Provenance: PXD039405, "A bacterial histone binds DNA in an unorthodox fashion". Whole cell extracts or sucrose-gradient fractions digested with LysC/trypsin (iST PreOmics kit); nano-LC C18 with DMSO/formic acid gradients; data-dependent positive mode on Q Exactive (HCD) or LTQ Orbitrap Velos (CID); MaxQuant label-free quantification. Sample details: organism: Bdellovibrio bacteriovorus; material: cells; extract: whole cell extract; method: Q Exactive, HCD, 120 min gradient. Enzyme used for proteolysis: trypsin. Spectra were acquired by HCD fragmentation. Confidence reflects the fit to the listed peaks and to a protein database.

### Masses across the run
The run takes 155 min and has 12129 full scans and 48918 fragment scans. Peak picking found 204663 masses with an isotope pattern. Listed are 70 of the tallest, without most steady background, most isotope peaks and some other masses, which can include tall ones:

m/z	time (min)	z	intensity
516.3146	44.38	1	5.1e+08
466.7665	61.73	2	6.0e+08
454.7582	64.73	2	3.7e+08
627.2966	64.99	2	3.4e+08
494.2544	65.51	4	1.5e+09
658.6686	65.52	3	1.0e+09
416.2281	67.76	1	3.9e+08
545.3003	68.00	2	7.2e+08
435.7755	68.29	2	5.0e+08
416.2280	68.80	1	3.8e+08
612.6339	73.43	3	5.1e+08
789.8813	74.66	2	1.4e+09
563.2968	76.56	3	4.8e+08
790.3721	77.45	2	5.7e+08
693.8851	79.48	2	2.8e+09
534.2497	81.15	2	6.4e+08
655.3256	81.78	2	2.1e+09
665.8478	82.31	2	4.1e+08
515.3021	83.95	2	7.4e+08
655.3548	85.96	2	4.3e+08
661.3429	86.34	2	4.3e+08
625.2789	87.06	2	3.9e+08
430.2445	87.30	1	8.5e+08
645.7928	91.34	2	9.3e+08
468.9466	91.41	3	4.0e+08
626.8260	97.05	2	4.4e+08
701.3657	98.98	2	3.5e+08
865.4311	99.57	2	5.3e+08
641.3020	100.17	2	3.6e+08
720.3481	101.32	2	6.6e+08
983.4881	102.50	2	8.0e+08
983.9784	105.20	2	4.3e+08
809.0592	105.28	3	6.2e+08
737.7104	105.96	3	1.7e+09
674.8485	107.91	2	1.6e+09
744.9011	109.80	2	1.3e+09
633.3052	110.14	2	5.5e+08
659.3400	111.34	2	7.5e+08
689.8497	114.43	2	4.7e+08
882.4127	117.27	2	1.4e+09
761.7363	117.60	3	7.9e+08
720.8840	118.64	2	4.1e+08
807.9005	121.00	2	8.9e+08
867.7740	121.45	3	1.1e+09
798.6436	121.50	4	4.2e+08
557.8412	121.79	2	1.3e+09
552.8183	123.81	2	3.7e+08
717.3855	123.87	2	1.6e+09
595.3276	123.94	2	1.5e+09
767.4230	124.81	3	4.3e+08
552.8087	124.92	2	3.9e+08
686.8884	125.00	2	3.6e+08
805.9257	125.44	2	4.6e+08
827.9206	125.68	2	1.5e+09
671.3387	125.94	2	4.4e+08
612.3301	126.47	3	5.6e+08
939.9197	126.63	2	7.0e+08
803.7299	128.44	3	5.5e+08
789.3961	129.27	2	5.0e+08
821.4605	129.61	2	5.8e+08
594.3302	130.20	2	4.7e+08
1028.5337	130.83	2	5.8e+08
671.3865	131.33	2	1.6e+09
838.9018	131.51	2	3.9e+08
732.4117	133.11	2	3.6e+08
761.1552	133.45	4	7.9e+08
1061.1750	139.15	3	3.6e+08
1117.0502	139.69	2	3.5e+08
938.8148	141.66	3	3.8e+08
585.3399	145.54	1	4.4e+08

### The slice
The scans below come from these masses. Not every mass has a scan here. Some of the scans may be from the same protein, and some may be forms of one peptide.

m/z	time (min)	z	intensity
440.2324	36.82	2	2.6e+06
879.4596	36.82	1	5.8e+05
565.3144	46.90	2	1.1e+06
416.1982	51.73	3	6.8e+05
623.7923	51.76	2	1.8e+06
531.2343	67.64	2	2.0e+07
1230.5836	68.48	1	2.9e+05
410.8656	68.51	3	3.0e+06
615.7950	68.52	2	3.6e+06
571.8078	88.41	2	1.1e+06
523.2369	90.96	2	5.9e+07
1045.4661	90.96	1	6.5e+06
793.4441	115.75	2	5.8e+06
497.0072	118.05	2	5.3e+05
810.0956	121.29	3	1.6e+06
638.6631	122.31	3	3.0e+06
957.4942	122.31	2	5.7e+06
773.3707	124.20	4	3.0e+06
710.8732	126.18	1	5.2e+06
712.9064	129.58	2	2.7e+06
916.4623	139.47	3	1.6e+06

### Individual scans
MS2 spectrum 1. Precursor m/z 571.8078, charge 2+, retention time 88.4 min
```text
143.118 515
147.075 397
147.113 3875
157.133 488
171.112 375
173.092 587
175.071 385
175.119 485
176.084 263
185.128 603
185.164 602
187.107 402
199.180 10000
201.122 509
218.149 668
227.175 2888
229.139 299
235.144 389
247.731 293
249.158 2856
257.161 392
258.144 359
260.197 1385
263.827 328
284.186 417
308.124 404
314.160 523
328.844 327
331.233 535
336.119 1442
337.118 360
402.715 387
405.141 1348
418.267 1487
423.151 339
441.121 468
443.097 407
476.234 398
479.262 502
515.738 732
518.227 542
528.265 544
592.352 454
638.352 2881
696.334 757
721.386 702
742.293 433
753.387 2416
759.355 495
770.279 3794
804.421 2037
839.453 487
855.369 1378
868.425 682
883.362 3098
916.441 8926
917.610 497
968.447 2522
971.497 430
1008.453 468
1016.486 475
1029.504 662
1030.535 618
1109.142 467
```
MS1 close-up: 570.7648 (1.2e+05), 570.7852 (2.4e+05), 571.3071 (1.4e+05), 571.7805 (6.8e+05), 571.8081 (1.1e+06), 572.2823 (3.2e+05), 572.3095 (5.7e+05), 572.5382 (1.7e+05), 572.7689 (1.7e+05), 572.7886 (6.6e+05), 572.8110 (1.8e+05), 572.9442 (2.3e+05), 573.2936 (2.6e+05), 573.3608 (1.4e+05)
Hits:
1) IIYDGYSIAK (prob. 99%)
Protein: Ubiquinone/menaquinone biosynthesis protein (Bd2350, Q6MKN8)
Explained peaks: 147.113 = y1, 157.133 = int. IA-CO, 185.128 = int. IA, 199.180 = a2, 201.122 = y2-NH3, 218.149 = y2, 227.175 = b2, 308.124 = int. GYS, 331.233 = y3, 336.119 = int. YDG, 418.267 = y4, 423.151 = int. DGYS, 638.352 = y6, 753.387 = y7, 916.441 = y8

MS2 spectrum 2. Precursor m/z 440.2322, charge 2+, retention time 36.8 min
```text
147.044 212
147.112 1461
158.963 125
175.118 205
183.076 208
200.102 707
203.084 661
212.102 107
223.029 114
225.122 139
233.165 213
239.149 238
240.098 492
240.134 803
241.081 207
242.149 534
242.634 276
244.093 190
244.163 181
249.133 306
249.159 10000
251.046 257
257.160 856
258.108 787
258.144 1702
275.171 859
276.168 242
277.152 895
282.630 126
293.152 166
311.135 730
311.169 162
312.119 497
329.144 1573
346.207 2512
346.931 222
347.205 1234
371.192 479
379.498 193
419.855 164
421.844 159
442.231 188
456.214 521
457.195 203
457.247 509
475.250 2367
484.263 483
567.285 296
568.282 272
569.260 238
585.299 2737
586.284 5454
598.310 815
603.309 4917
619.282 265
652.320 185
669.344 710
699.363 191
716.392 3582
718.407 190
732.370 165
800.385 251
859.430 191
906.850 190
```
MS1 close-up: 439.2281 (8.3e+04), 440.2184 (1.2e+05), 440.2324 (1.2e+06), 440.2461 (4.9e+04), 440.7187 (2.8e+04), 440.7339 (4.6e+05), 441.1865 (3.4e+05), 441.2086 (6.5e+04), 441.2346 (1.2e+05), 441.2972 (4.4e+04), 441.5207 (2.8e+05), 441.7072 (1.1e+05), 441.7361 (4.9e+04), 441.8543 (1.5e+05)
Hits:
1) YLQEAQK (prob. 99%)
Protein: D-glycero-beta-D-manno-heptose 1-phosphate adenylyltransferase (rfaE, Q6MI94)
Explained peaks: 147.112 = y1, 200.102 = int. AQ, 240.098 = int. QE-H2O, 242.149 = int. LQ, 249.159 = a2, 257.160 = y2-H2O, 258.108 = int. QE, 258.144 = y2-NH3, 275.171 = y2, 277.152 = b2, 293.152 = y5-H2O++, 311.135 = int. QEA-H2O, 329.144 = int. QEA, 346.207 = y3, 371.192 = int. LQE, 442.231 = int. LQEA, 475.250 = y4, 585.299 = y5-H2O, 586.284 = y5-NH3, 603.309 = y5, 699.363 = y6-NH3, 716.392 = y6

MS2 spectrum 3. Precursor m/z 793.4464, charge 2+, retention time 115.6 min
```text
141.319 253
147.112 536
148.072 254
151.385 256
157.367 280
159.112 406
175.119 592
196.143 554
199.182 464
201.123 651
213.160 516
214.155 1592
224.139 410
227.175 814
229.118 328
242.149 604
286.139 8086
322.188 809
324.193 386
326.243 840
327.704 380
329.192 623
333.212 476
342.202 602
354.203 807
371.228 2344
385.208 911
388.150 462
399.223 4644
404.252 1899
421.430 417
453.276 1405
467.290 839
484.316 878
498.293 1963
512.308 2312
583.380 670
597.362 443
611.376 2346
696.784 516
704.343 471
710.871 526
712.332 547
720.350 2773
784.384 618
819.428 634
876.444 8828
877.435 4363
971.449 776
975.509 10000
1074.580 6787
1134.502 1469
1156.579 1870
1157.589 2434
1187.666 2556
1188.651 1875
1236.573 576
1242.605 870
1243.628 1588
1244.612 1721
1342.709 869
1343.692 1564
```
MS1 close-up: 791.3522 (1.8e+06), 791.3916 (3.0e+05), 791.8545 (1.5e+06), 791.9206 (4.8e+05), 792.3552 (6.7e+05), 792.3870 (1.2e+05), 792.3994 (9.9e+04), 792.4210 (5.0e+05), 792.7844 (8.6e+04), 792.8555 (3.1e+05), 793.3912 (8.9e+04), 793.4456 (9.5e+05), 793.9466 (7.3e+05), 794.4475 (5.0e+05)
Hits:
1) LGDLLVVGVNSDASVK (prob. 99%)
Protein: D-glycero-beta-D-manno-heptose 1-phosphate adenylyltransferase (rfaE, Q6MI94)
Explained peaks: 147.112 = y1, 199.182 = int. LL-CO, 201.123 = int. DL-CO, 213.160 = int. LV, 227.175 = int. LL, 229.118 = int. DL, 286.139 = b3, 326.243 = int. LLV, 333.212 = y3, 342.202 = int. DLL, 371.228 = a4, 399.223 = b4, 404.252 = y4, 484.316 = a5, 512.308 = b5, 583.380 = a6, 611.376 = b6, 720.350 = y7, 819.428 = y8, 876.444 = y9, 975.509 = y10, 1074.580 = y11, 1187.666 = y12

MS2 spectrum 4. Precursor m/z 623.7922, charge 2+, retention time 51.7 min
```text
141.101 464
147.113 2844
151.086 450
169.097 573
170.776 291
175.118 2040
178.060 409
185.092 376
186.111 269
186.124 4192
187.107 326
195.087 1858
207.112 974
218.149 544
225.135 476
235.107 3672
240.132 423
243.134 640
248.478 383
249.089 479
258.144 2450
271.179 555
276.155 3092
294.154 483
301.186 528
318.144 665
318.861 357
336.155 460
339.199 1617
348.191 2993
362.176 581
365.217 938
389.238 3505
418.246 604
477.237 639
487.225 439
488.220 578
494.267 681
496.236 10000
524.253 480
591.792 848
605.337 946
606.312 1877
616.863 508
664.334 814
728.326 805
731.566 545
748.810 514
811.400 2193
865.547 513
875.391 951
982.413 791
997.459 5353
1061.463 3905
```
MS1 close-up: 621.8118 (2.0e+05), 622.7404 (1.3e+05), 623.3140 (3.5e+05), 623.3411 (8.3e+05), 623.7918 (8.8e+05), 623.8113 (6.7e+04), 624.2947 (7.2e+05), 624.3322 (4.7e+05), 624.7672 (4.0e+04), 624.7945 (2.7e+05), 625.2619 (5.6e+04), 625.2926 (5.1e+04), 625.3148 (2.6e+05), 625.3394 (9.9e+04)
Hits:
1) GKGEFSM[Oxidation]EFAK (prob. 99%)
Protein: Elongation factor G 2 (fusA2, Q6MP77)
Explained peaks: 147.113 = y1, 169.097 = b2-NH3, 186.124 = b2, 218.149 = y2, 225.135 = b3-H2O, 348.191 = y3-NH3, 365.217 = y3, 477.237 = y4-NH3, 494.267 = y4, 591.792 = precursor-CH4SO++, 664.334 = y6-CH4SO, 728.326 = y6, 811.400 = y7-CH4SO, 875.391 = y7, 997.459 = y9-CH4SO, 1061.463 = y9

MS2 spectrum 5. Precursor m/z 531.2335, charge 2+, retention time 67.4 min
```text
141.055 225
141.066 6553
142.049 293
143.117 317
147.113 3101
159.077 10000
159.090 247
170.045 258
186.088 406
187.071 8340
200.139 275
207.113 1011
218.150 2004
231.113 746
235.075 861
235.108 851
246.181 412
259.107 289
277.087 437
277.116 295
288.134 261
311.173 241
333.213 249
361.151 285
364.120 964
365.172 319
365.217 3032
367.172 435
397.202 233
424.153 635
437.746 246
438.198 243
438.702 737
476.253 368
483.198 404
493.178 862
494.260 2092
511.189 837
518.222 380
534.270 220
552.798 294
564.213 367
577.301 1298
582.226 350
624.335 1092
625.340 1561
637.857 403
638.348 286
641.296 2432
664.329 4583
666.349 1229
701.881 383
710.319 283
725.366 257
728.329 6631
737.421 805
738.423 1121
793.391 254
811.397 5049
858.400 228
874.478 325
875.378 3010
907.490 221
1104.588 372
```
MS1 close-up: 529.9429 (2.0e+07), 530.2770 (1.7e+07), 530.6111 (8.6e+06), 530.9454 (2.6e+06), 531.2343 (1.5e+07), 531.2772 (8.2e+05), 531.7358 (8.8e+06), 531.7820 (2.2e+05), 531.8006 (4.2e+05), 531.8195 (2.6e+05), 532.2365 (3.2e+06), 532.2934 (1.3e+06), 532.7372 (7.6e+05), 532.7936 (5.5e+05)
Compared with scan 4, this peptide measures about 185.12 Da lighter. Recurring here: that scan's y1, y2, y3, y4 and y6.
Hits:
1) GEFSM[Oxidation]EFAK (prob. 99%)
Protein: Elongation factor G 2 (fusA2, Q6MP77)
Explained peaks: 147.113 = y1, 159.077 = a2, 187.071 = b2, 200.139 = y2-H2O, 207.113 = int. FS-CO, 218.150 = y2, 235.075 = int. SM[Oxidation], 235.108 = int. FS, 259.107 = int. EF-H2O, 277.087 = int. M[Oxidation]E, 277.116 = int. EF, 365.217 = y3, 424.153 = int. M[Oxidation]EF, 438.198 = y7++, 476.253 = y4-H2O, 494.260 = y4, 511.189 = int. EFSM[Oxidation], 577.301 = y5-CH4SO, 641.296 = y5, 664.329 = y6-CH4SO, 710.319 = y6-H2O, 728.329 = y6, 811.397 = y7-CH4SO
Probable co-eluting peptide: GEAGGITQHIGAYSVK, charge 3, m/z 529.94; its peaks: 246.181 = y2, 333.213 = y3, 624.335 = y6, 737.421 = y7, 874.478 = y8

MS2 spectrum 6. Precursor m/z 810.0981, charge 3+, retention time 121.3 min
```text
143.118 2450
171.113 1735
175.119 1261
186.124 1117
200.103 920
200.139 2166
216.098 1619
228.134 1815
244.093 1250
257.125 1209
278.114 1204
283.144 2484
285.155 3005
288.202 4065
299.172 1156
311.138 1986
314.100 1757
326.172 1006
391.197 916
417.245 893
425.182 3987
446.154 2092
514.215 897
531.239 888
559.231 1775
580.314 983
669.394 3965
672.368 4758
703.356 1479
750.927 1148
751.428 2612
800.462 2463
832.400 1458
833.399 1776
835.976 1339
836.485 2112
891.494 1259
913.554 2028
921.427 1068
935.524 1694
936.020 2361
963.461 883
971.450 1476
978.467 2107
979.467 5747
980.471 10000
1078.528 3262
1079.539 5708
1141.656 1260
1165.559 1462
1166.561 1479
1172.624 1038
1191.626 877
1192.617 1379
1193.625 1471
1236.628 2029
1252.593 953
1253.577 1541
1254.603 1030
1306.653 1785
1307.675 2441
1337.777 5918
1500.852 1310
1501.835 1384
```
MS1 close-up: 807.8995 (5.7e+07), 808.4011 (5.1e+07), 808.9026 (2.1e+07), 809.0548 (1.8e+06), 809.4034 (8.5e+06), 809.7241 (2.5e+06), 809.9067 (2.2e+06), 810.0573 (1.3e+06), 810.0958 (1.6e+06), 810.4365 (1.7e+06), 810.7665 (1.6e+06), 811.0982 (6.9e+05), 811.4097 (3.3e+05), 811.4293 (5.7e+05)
Hits:
1) DSENIAQGIYPVEVLKPETVAR (prob. 90%)
Protein: Ubiquinone/menaquinone biosynthesis protein (Bd2350, Q6MKN8)
Explained peaks: 175.119 = y1, 257.125 = int. AQG, 299.172 = int. NIA, 314.100 = b3-H2O, 326.172 = int. PVE, 446.154 = b4, 531.239 = a5, 559.231 = b5, 669.394 = y12++, 672.368 = y6, 750.927 = y13++, 800.462 = y7, 835.976 = y15++, 836.485 = y15++ 13C, 891.494 = y16-NH3++, 913.554 = y8, 935.524 = y17++, 936.020 = y17++ 13C, 1141.656 = y10, 1337.777 = y12, 1500.852 = y13

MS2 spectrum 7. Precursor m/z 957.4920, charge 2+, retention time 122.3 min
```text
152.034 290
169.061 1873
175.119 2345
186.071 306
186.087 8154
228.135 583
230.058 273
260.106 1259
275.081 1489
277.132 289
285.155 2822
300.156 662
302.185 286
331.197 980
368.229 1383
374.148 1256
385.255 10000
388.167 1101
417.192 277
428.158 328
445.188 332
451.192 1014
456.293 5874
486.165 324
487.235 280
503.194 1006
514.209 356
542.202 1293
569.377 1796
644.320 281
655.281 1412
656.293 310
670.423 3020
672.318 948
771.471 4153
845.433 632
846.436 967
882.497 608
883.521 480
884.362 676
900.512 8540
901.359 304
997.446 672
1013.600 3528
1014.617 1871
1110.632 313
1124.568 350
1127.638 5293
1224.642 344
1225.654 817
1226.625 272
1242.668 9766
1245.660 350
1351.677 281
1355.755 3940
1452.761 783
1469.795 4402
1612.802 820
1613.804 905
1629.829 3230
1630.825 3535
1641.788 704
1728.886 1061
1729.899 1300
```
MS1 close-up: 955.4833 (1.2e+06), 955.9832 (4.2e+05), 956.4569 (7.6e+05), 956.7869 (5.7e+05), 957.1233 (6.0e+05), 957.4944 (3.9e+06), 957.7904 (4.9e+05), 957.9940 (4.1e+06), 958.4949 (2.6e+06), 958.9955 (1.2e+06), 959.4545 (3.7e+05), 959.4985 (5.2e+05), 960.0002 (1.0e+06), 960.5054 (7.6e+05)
Hits:
1) GQVC[Carbamidomethyl]NLDNIETTLAPLR (prob. 99%)
Protein: D-glycero-beta-D-manno-heptose 1-phosphate adenylyltransferase (rfaE, Q6MI94)
Explained peaks: 169.061 = b2-NH3, 175.119 = y1, 186.087 = b2, 228.135 = int. QV, 260.106 = int. VC[Carbamidomethyl], 275.081 = int. C[Carbamidomethyl]N, 285.155 = b3, 368.229 = y3-NH3, 374.148 = int. VC[Carbamidomethyl]N, 385.255 = y3, 388.167 = int. QVC[Carbamidomethyl], 417.192 = a4, 428.158 = b4-NH3, 445.188 = b4, 456.293 = y4, 487.235 = int. VC[Carbamidomethyl]NL, 503.194 = int. C[Carbamidomethyl]NLD, 542.202 = b5-NH3, 569.377 = y5, 644.320 = a6, 655.281 = b6-NH3, 670.423 = y6, 672.318 = b6, 771.471 = y7, 882.497 = y8-H2O, 884.362 = b8-NH3, 900.512 = y8, 997.446 = b9-NH3, 1013.600 = y9, 1127.638 = y10, 1225.654 = y11-NH3, 1242.668 = y11, 1355.755 = y12, 1452.761 = y13-NH3, 1469.795 = y13, 1612.802 = y14-NH3, 1613.804 = y14-NH3 13C, 1629.829 = y14, 1630.825 = y14 13C, 1728.886 = y15, 1729.899 = y15 13C

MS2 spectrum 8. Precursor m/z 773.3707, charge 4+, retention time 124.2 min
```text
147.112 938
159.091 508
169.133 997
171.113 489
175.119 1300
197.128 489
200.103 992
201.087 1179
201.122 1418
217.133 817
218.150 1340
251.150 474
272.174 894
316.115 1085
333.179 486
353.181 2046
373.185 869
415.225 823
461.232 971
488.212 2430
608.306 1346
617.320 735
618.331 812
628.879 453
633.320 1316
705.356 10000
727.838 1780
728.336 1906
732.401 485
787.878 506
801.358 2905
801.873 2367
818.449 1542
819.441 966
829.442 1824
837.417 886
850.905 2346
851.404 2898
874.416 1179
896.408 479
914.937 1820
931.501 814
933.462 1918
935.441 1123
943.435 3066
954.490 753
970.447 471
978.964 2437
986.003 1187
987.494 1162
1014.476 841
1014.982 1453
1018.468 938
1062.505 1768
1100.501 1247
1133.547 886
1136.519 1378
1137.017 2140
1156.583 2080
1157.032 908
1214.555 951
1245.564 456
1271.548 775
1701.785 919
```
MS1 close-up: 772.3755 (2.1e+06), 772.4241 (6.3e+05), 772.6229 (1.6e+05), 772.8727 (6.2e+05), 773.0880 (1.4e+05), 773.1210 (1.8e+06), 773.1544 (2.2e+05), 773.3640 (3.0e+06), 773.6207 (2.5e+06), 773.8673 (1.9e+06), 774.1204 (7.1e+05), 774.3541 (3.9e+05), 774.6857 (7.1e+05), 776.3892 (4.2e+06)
Hits:
1) AQDNLHEFDRLDFVQGAAEDLPFQDAK as its M+1 isotope (prob. 99%)
Protein: Ubiquinone/menaquinone biosynthesis protein (Bd2350, Q6MKN8)
Explained peaks: 147.112 = y1, 200.103 = b2, 201.087 = int. AE, 201.122 = y2-NH3, 218.150 = y2, 251.150 = int. LH, 316.115 = int. AED, 333.179 = y3, 353.181 = y6++, 373.185 = int. PFQ, 461.232 = y4, 488.212 = int. PFQD, 608.306 = y5, 705.356 = y6, 727.838 = b12++, 728.336 = b12++ 13C, 801.358 = b13++, 818.449 = y7, 850.905 = b14++, 851.404 = b14++ 13C, 914.937 = b15++, 933.462 = y8, 943.435 = b16++, 970.447 = b17-NH3++, 978.964 = b17++, 1014.476 = b18++, 1014.982 = b18++ 13C, 1062.505 = y9, 1133.547 = y10, 1136.519 = b20++, 1137.017 = b20++ 13C

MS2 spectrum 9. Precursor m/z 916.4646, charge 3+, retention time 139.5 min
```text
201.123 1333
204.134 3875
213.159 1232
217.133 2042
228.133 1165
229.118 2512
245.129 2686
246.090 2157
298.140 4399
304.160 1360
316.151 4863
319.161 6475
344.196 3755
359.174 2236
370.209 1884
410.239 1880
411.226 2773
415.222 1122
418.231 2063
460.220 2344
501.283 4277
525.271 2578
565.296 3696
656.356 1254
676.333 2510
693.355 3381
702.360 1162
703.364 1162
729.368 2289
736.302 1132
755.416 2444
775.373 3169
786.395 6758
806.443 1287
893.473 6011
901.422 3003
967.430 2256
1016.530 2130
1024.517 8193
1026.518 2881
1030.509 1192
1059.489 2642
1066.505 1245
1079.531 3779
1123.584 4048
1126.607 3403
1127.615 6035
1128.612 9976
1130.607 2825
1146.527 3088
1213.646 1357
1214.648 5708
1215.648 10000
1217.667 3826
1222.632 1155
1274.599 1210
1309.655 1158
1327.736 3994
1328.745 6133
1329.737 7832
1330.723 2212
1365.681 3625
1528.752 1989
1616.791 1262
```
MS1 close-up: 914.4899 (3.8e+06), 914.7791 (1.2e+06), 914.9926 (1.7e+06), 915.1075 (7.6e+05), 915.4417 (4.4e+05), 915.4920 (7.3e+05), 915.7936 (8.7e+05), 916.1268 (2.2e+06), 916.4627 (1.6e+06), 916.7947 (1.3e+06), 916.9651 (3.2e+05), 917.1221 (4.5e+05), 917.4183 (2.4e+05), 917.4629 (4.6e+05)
Hits:
1) IDSIVGAPFVMSYGGQVMSLQFVDGK as its M+2 isotope (prob. 99%)
Protein: D-glycero-beta-D-manno-heptose 1-phosphate adenylyltransferase (rfaE, Q6MI94)
Explained peaks: 201.123 = a2, 204.134 = y2, 228.133 = int. VGA, 229.118 = b2, 298.140 = b3-H2O, 316.151 = b3, 319.161 = y3, 344.196 = int. PFV, 359.174 = int. QVM, 411.226 = b4-H2O, 415.222 = int. DSIV, 418.231 = y4, 460.220 = int. MSLQ, 565.296 = y5, 656.356 = b7, 676.333 = y6-NH3, 693.355 = y6, 806.443 = y7, 893.473 = y8, 1024.517 = y9, 1123.584 = y10, 1130.607 = b11, 1365.681 = y13, 1528.752 = y14

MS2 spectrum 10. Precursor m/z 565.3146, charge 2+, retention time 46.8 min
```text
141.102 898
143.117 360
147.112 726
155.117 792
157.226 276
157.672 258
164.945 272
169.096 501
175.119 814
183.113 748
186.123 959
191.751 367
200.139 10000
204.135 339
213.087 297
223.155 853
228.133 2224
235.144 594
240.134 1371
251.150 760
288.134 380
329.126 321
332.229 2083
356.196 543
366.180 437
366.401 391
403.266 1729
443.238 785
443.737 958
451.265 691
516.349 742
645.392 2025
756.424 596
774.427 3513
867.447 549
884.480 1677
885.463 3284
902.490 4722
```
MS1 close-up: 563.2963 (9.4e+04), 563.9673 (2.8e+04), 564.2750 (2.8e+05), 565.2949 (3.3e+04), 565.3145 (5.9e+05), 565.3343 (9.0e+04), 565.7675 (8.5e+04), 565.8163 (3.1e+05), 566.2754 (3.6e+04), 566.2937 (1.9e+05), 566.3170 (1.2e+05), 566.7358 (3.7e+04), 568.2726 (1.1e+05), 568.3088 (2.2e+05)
Hits:
1) NIQEELAK[Carbamidomethyl]K (prob. 50%)
2) NIQEELAKK[Carbamidomethyl] (prob. 25%)
3) something unlisted (prob. 25%)
Protein: Elongation factor G 2 (fusA2, Q6MP77), if the peptide is right
Explained peaks under the best match: 147.112 = y1, 200.139 = a2, 228.133 = b2, 332.229 = y2, 356.196 = b3, 403.266 = y3, 443.238 = y7-NH3++, 516.349 = y4, 645.392 = y5, 756.424 = y6-H2O, 774.427 = y6, 884.480 = y7-H2O, 885.463 = y7-NH3, 902.490 = y7

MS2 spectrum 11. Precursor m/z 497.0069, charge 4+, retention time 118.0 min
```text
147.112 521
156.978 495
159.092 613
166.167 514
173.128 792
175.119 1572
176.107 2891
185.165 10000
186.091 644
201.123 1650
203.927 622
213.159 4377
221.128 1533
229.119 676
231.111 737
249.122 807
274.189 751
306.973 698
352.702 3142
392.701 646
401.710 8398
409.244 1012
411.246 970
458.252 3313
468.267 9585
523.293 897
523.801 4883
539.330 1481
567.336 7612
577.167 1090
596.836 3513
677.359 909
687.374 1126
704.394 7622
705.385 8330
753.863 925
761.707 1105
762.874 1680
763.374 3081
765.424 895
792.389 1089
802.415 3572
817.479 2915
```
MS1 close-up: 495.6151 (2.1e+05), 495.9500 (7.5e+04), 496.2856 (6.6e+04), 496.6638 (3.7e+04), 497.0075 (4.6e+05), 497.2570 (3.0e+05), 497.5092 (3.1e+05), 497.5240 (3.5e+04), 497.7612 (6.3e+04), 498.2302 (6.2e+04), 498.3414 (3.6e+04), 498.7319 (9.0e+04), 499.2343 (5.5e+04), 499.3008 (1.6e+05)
Hits:
1) IVFTN[Deamidated]GC[Carbamidomethyl]FDLLHVGHVR (prob. 90%)
Protein: D-glycero-beta-D-manno-heptose 1-phosphate adenylyltransferase (rfaE, Q6MI94)
Explained peaks: 175.119 = y1, 185.165 = a2, 201.123 = int. DL-CO, 213.159 = b2, 221.128 = int. FT-CO, 229.119 = int. DL, 231.111 = int. FT-H2O, 249.122 = int. FT, 274.189 = y2, 352.702 = y6++, 409.244 = y7++, 411.246 = y3, 468.267 = y4, 523.293 = y9++, 567.336 = y5, 596.836 = y10++, 687.374 = y6-NH3, 704.394 = y6, 753.863 = y13-H2O++, 762.874 = y13++, 763.374 = y13++ 13C, 817.479 = y7

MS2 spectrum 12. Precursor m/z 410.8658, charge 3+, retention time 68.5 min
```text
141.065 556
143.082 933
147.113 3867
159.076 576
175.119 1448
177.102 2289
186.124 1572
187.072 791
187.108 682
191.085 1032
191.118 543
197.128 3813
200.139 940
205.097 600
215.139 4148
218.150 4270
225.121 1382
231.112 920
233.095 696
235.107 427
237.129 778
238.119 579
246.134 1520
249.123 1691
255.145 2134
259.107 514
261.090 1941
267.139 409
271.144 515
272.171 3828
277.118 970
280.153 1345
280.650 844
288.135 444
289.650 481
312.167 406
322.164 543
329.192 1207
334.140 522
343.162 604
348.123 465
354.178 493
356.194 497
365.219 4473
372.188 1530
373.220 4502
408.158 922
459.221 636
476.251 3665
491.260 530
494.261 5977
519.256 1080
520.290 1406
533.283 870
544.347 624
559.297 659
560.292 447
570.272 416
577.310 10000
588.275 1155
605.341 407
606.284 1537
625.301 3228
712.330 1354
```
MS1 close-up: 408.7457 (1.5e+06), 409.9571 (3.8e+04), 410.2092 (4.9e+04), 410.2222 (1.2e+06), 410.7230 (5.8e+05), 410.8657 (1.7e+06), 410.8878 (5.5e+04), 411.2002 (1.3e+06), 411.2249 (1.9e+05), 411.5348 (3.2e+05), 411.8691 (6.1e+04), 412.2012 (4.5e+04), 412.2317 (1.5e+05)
Compared with scan 4, the neutral mass is about 15.99 Da lighter. Recurring here: scan 4's b2, y1, y2, y3 and y4. Moved by the same mass: scan 4's y6 to 712.330.
Hits:
1) GKGEFSMEFAK (prob. 99%)
Protein: Elongation factor G 2 (fusA2, Q6MP77)
Explained peaks: 147.113 = y1, 186.124 = b2, 200.139 = y2-H2O, 218.150 = y2, 334.140 = int. GEF, 348.123 = int. SME, 354.178 = b4-H2O, 365.219 = y3, 372.188 = b4, 408.158 = int. MEF, 476.251 = y4-H2O, 491.260 = a5, 494.261 = y4, 519.256 = b5, 588.275 = b6-H2O, 606.284 = b6, 625.301 = y5, 712.330 = y6

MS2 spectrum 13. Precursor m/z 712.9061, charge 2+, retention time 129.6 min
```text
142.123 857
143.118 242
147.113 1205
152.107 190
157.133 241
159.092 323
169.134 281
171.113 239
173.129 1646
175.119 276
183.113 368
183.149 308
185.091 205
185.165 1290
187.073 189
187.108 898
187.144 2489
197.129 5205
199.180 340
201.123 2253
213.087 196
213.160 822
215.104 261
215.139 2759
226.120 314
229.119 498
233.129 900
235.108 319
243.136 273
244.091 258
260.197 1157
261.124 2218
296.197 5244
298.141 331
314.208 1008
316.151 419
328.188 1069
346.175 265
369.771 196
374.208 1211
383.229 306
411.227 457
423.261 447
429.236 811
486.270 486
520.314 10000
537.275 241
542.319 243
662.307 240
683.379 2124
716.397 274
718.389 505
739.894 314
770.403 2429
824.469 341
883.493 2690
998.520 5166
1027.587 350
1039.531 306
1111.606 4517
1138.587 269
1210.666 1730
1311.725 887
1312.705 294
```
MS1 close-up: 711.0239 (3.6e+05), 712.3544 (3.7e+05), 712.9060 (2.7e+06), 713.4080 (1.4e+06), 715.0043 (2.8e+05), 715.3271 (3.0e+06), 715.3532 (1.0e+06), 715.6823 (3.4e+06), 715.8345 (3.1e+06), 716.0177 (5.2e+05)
Hits:
1) ITVLDLSYPYLK (prob. 99%)
Protein: Ubiquinone/menaquinone biosynthesis protein (Bd2350, Q6MKN8)
Explained peaks: 147.113 = y1, 173.129 = int. TV-CO, 183.113 = int. TV-H2O, 185.165 = int. VL-CO, 187.144 = a2, 197.129 = b2-H2O, 201.123 = int. TV, 213.160 = int. VL, 215.139 = b2, 229.119 = int. LD, 233.129 = int. YP-CO, 260.197 = y2, 261.124 = int. YP, 296.197 = b3-H2O, 298.141 = int. DLS-H2O, 314.208 = b3, 316.151 = int. DLS, 328.188 = int. VLD, 374.208 = int. PYL, 423.261 = y3, 429.236 = int. TVLD, 520.314 = y4, 537.275 = int. YPYL, 542.319 = b5, 683.379 = y5, 770.403 = y6, 883.493 = y7, 998.520 = y8, 1111.606 = y9, 1210.666 = y10, 1311.725 = y11

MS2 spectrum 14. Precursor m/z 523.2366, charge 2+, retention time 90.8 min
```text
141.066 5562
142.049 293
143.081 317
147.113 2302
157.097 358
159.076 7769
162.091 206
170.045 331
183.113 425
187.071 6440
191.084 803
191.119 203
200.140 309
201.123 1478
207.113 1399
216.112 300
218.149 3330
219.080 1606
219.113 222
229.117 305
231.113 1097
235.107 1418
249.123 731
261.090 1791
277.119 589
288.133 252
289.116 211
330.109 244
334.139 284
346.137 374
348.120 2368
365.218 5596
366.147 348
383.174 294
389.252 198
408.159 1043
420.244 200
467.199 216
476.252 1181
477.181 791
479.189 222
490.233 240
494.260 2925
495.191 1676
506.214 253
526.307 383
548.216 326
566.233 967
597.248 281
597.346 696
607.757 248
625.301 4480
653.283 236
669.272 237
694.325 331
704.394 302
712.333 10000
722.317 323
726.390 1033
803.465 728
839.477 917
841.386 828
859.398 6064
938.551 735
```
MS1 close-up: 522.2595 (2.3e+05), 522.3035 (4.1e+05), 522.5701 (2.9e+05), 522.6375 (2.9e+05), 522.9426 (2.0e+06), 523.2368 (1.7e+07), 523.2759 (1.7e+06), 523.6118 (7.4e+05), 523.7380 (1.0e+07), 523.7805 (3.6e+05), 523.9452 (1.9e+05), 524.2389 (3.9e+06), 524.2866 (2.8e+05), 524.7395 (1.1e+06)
Relative to scan 5, this peptide measures about 15.99 Da lighter. Shared peaks include scan 5's b2, y1, y2, y3 and y4. Moved by the same mass: scan 5's y5 to 625.301, y6 to 712.333.
Hits:
1) GEFSMEFAK (prob. 99%)
Protein: Elongation factor G 2 (fusA2, Q6MP77)
Explained peaks: 147.113 = y1, 159.076 = a2, 187.071 = b2, 191.084 = int. SM-CO, 191.119 = int. FA-CO, 200.140 = y2-H2O, 201.123 = y2-NH3, 207.113 = int. FS-CO, 218.149 = y2, 219.080 = int. SM, 219.113 = int. FA, 235.107 = int. FS, 249.123 = int. EF-CO, 261.090 = int. ME, 277.119 = int. EF, 330.109 = int. SME-H2O, 334.139 = b3, 348.120 = int. SME, 365.218 = y3, 366.147 = int. FSM, 408.159 = int. MEF, 476.252 = y4-H2O, 494.260 = y4, 495.191 = int. EFSM, 625.301 = y5, 694.325 = y6-H2O, 712.333 = y6, 841.386 = y7-H2O, 859.398 = y7
Probable co-eluting peptide: EVSPSEVLEAHITR, charge 3, m/z 522.94; its peaks: 229.117 = b2, 389.252 = y3, 526.307 = y4, 597.346 = y5, 726.390 = y6, 839.477 = y7

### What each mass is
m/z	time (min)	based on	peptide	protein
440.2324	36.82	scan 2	YLQEAQK	rfaE
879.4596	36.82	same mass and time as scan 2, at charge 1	YLQEAQK	rfaE
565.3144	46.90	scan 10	NIQEELAK[Carbamidomethyl]K (only a guess)	fusA2, if the peptide is right
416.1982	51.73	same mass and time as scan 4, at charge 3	GKGEFSM[Oxidation]EFAK	fusA2
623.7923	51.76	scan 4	GKGEFSM[Oxidation]EFAK	fusA2
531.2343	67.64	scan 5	GEFSM[Oxidation]EFAK	fusA2
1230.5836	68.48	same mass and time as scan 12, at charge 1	GKGEFSMEFAK	fusA2
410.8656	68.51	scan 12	GKGEFSMEFAK	fusA2
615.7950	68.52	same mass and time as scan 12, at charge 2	GKGEFSMEFAK	fusA2
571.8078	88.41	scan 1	IIYDGYSIAK	Ubiquinone/menaquinone biosynthesis protein (Q6MKN8)
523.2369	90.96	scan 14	GEFSMEFAK	fusA2
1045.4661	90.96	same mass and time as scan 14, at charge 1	GEFSMEFAK	fusA2
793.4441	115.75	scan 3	LGDLLVVGVNSDASVK	rfaE
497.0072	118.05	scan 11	IVFTN[Deamidated]GC[Carbamidomethyl]FDLLHVGHVR	rfaE
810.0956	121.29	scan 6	DSENIAQGIYPVEVLKPETVAR	Ubiquinone/menaquinone biosynthesis protein (Q6MKN8)
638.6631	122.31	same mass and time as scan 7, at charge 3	GQVC[Carbamidomethyl]NLDNIETTLAPLR	rfaE
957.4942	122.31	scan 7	GQVC[Carbamidomethyl]NLDNIETTLAPLR	rfaE
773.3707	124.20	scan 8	AQDNLHEFDRLDFVQGAAEDLPFQDAK as its M+1 isotope	Ubiquinone/menaquinone biosynthesis protein (Q6MKN8)
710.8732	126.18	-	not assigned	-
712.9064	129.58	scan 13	ITVLDLSYPYLK	Ubiquinone/menaquinone biosynthesis protein (Q6MKN8)
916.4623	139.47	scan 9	IDSIVGAPFVMSYGGQVMSLQFVDGK as its M+2 isotope	rfaE

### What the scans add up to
- Scans 1, 6, 8 and 13: 4 peptides of Ubiquinone/menaquinone biosynthesis protein (Bd2350, Q6MKN8). These scans cover residues 72-93, 101-110, 214-225 and 227-253 of its 356 residues.
- Scans 2, 3, 7, 9 and 11: 5 peptides of D-glycero-beta-D-manno-heptose 1-phosphate adenylyltransferase (rfaE, Q6MI94). These scans cover residues 2-18, 24-63 and 119-144 of its 155 residues.
- Scans 4, 5, 12 and 14: 2 peptides of Elongation factor G 2 (fusA2, Q6MP77). These scans cover residues 667-677 of its 702 residues. Scan 10 may belong here too.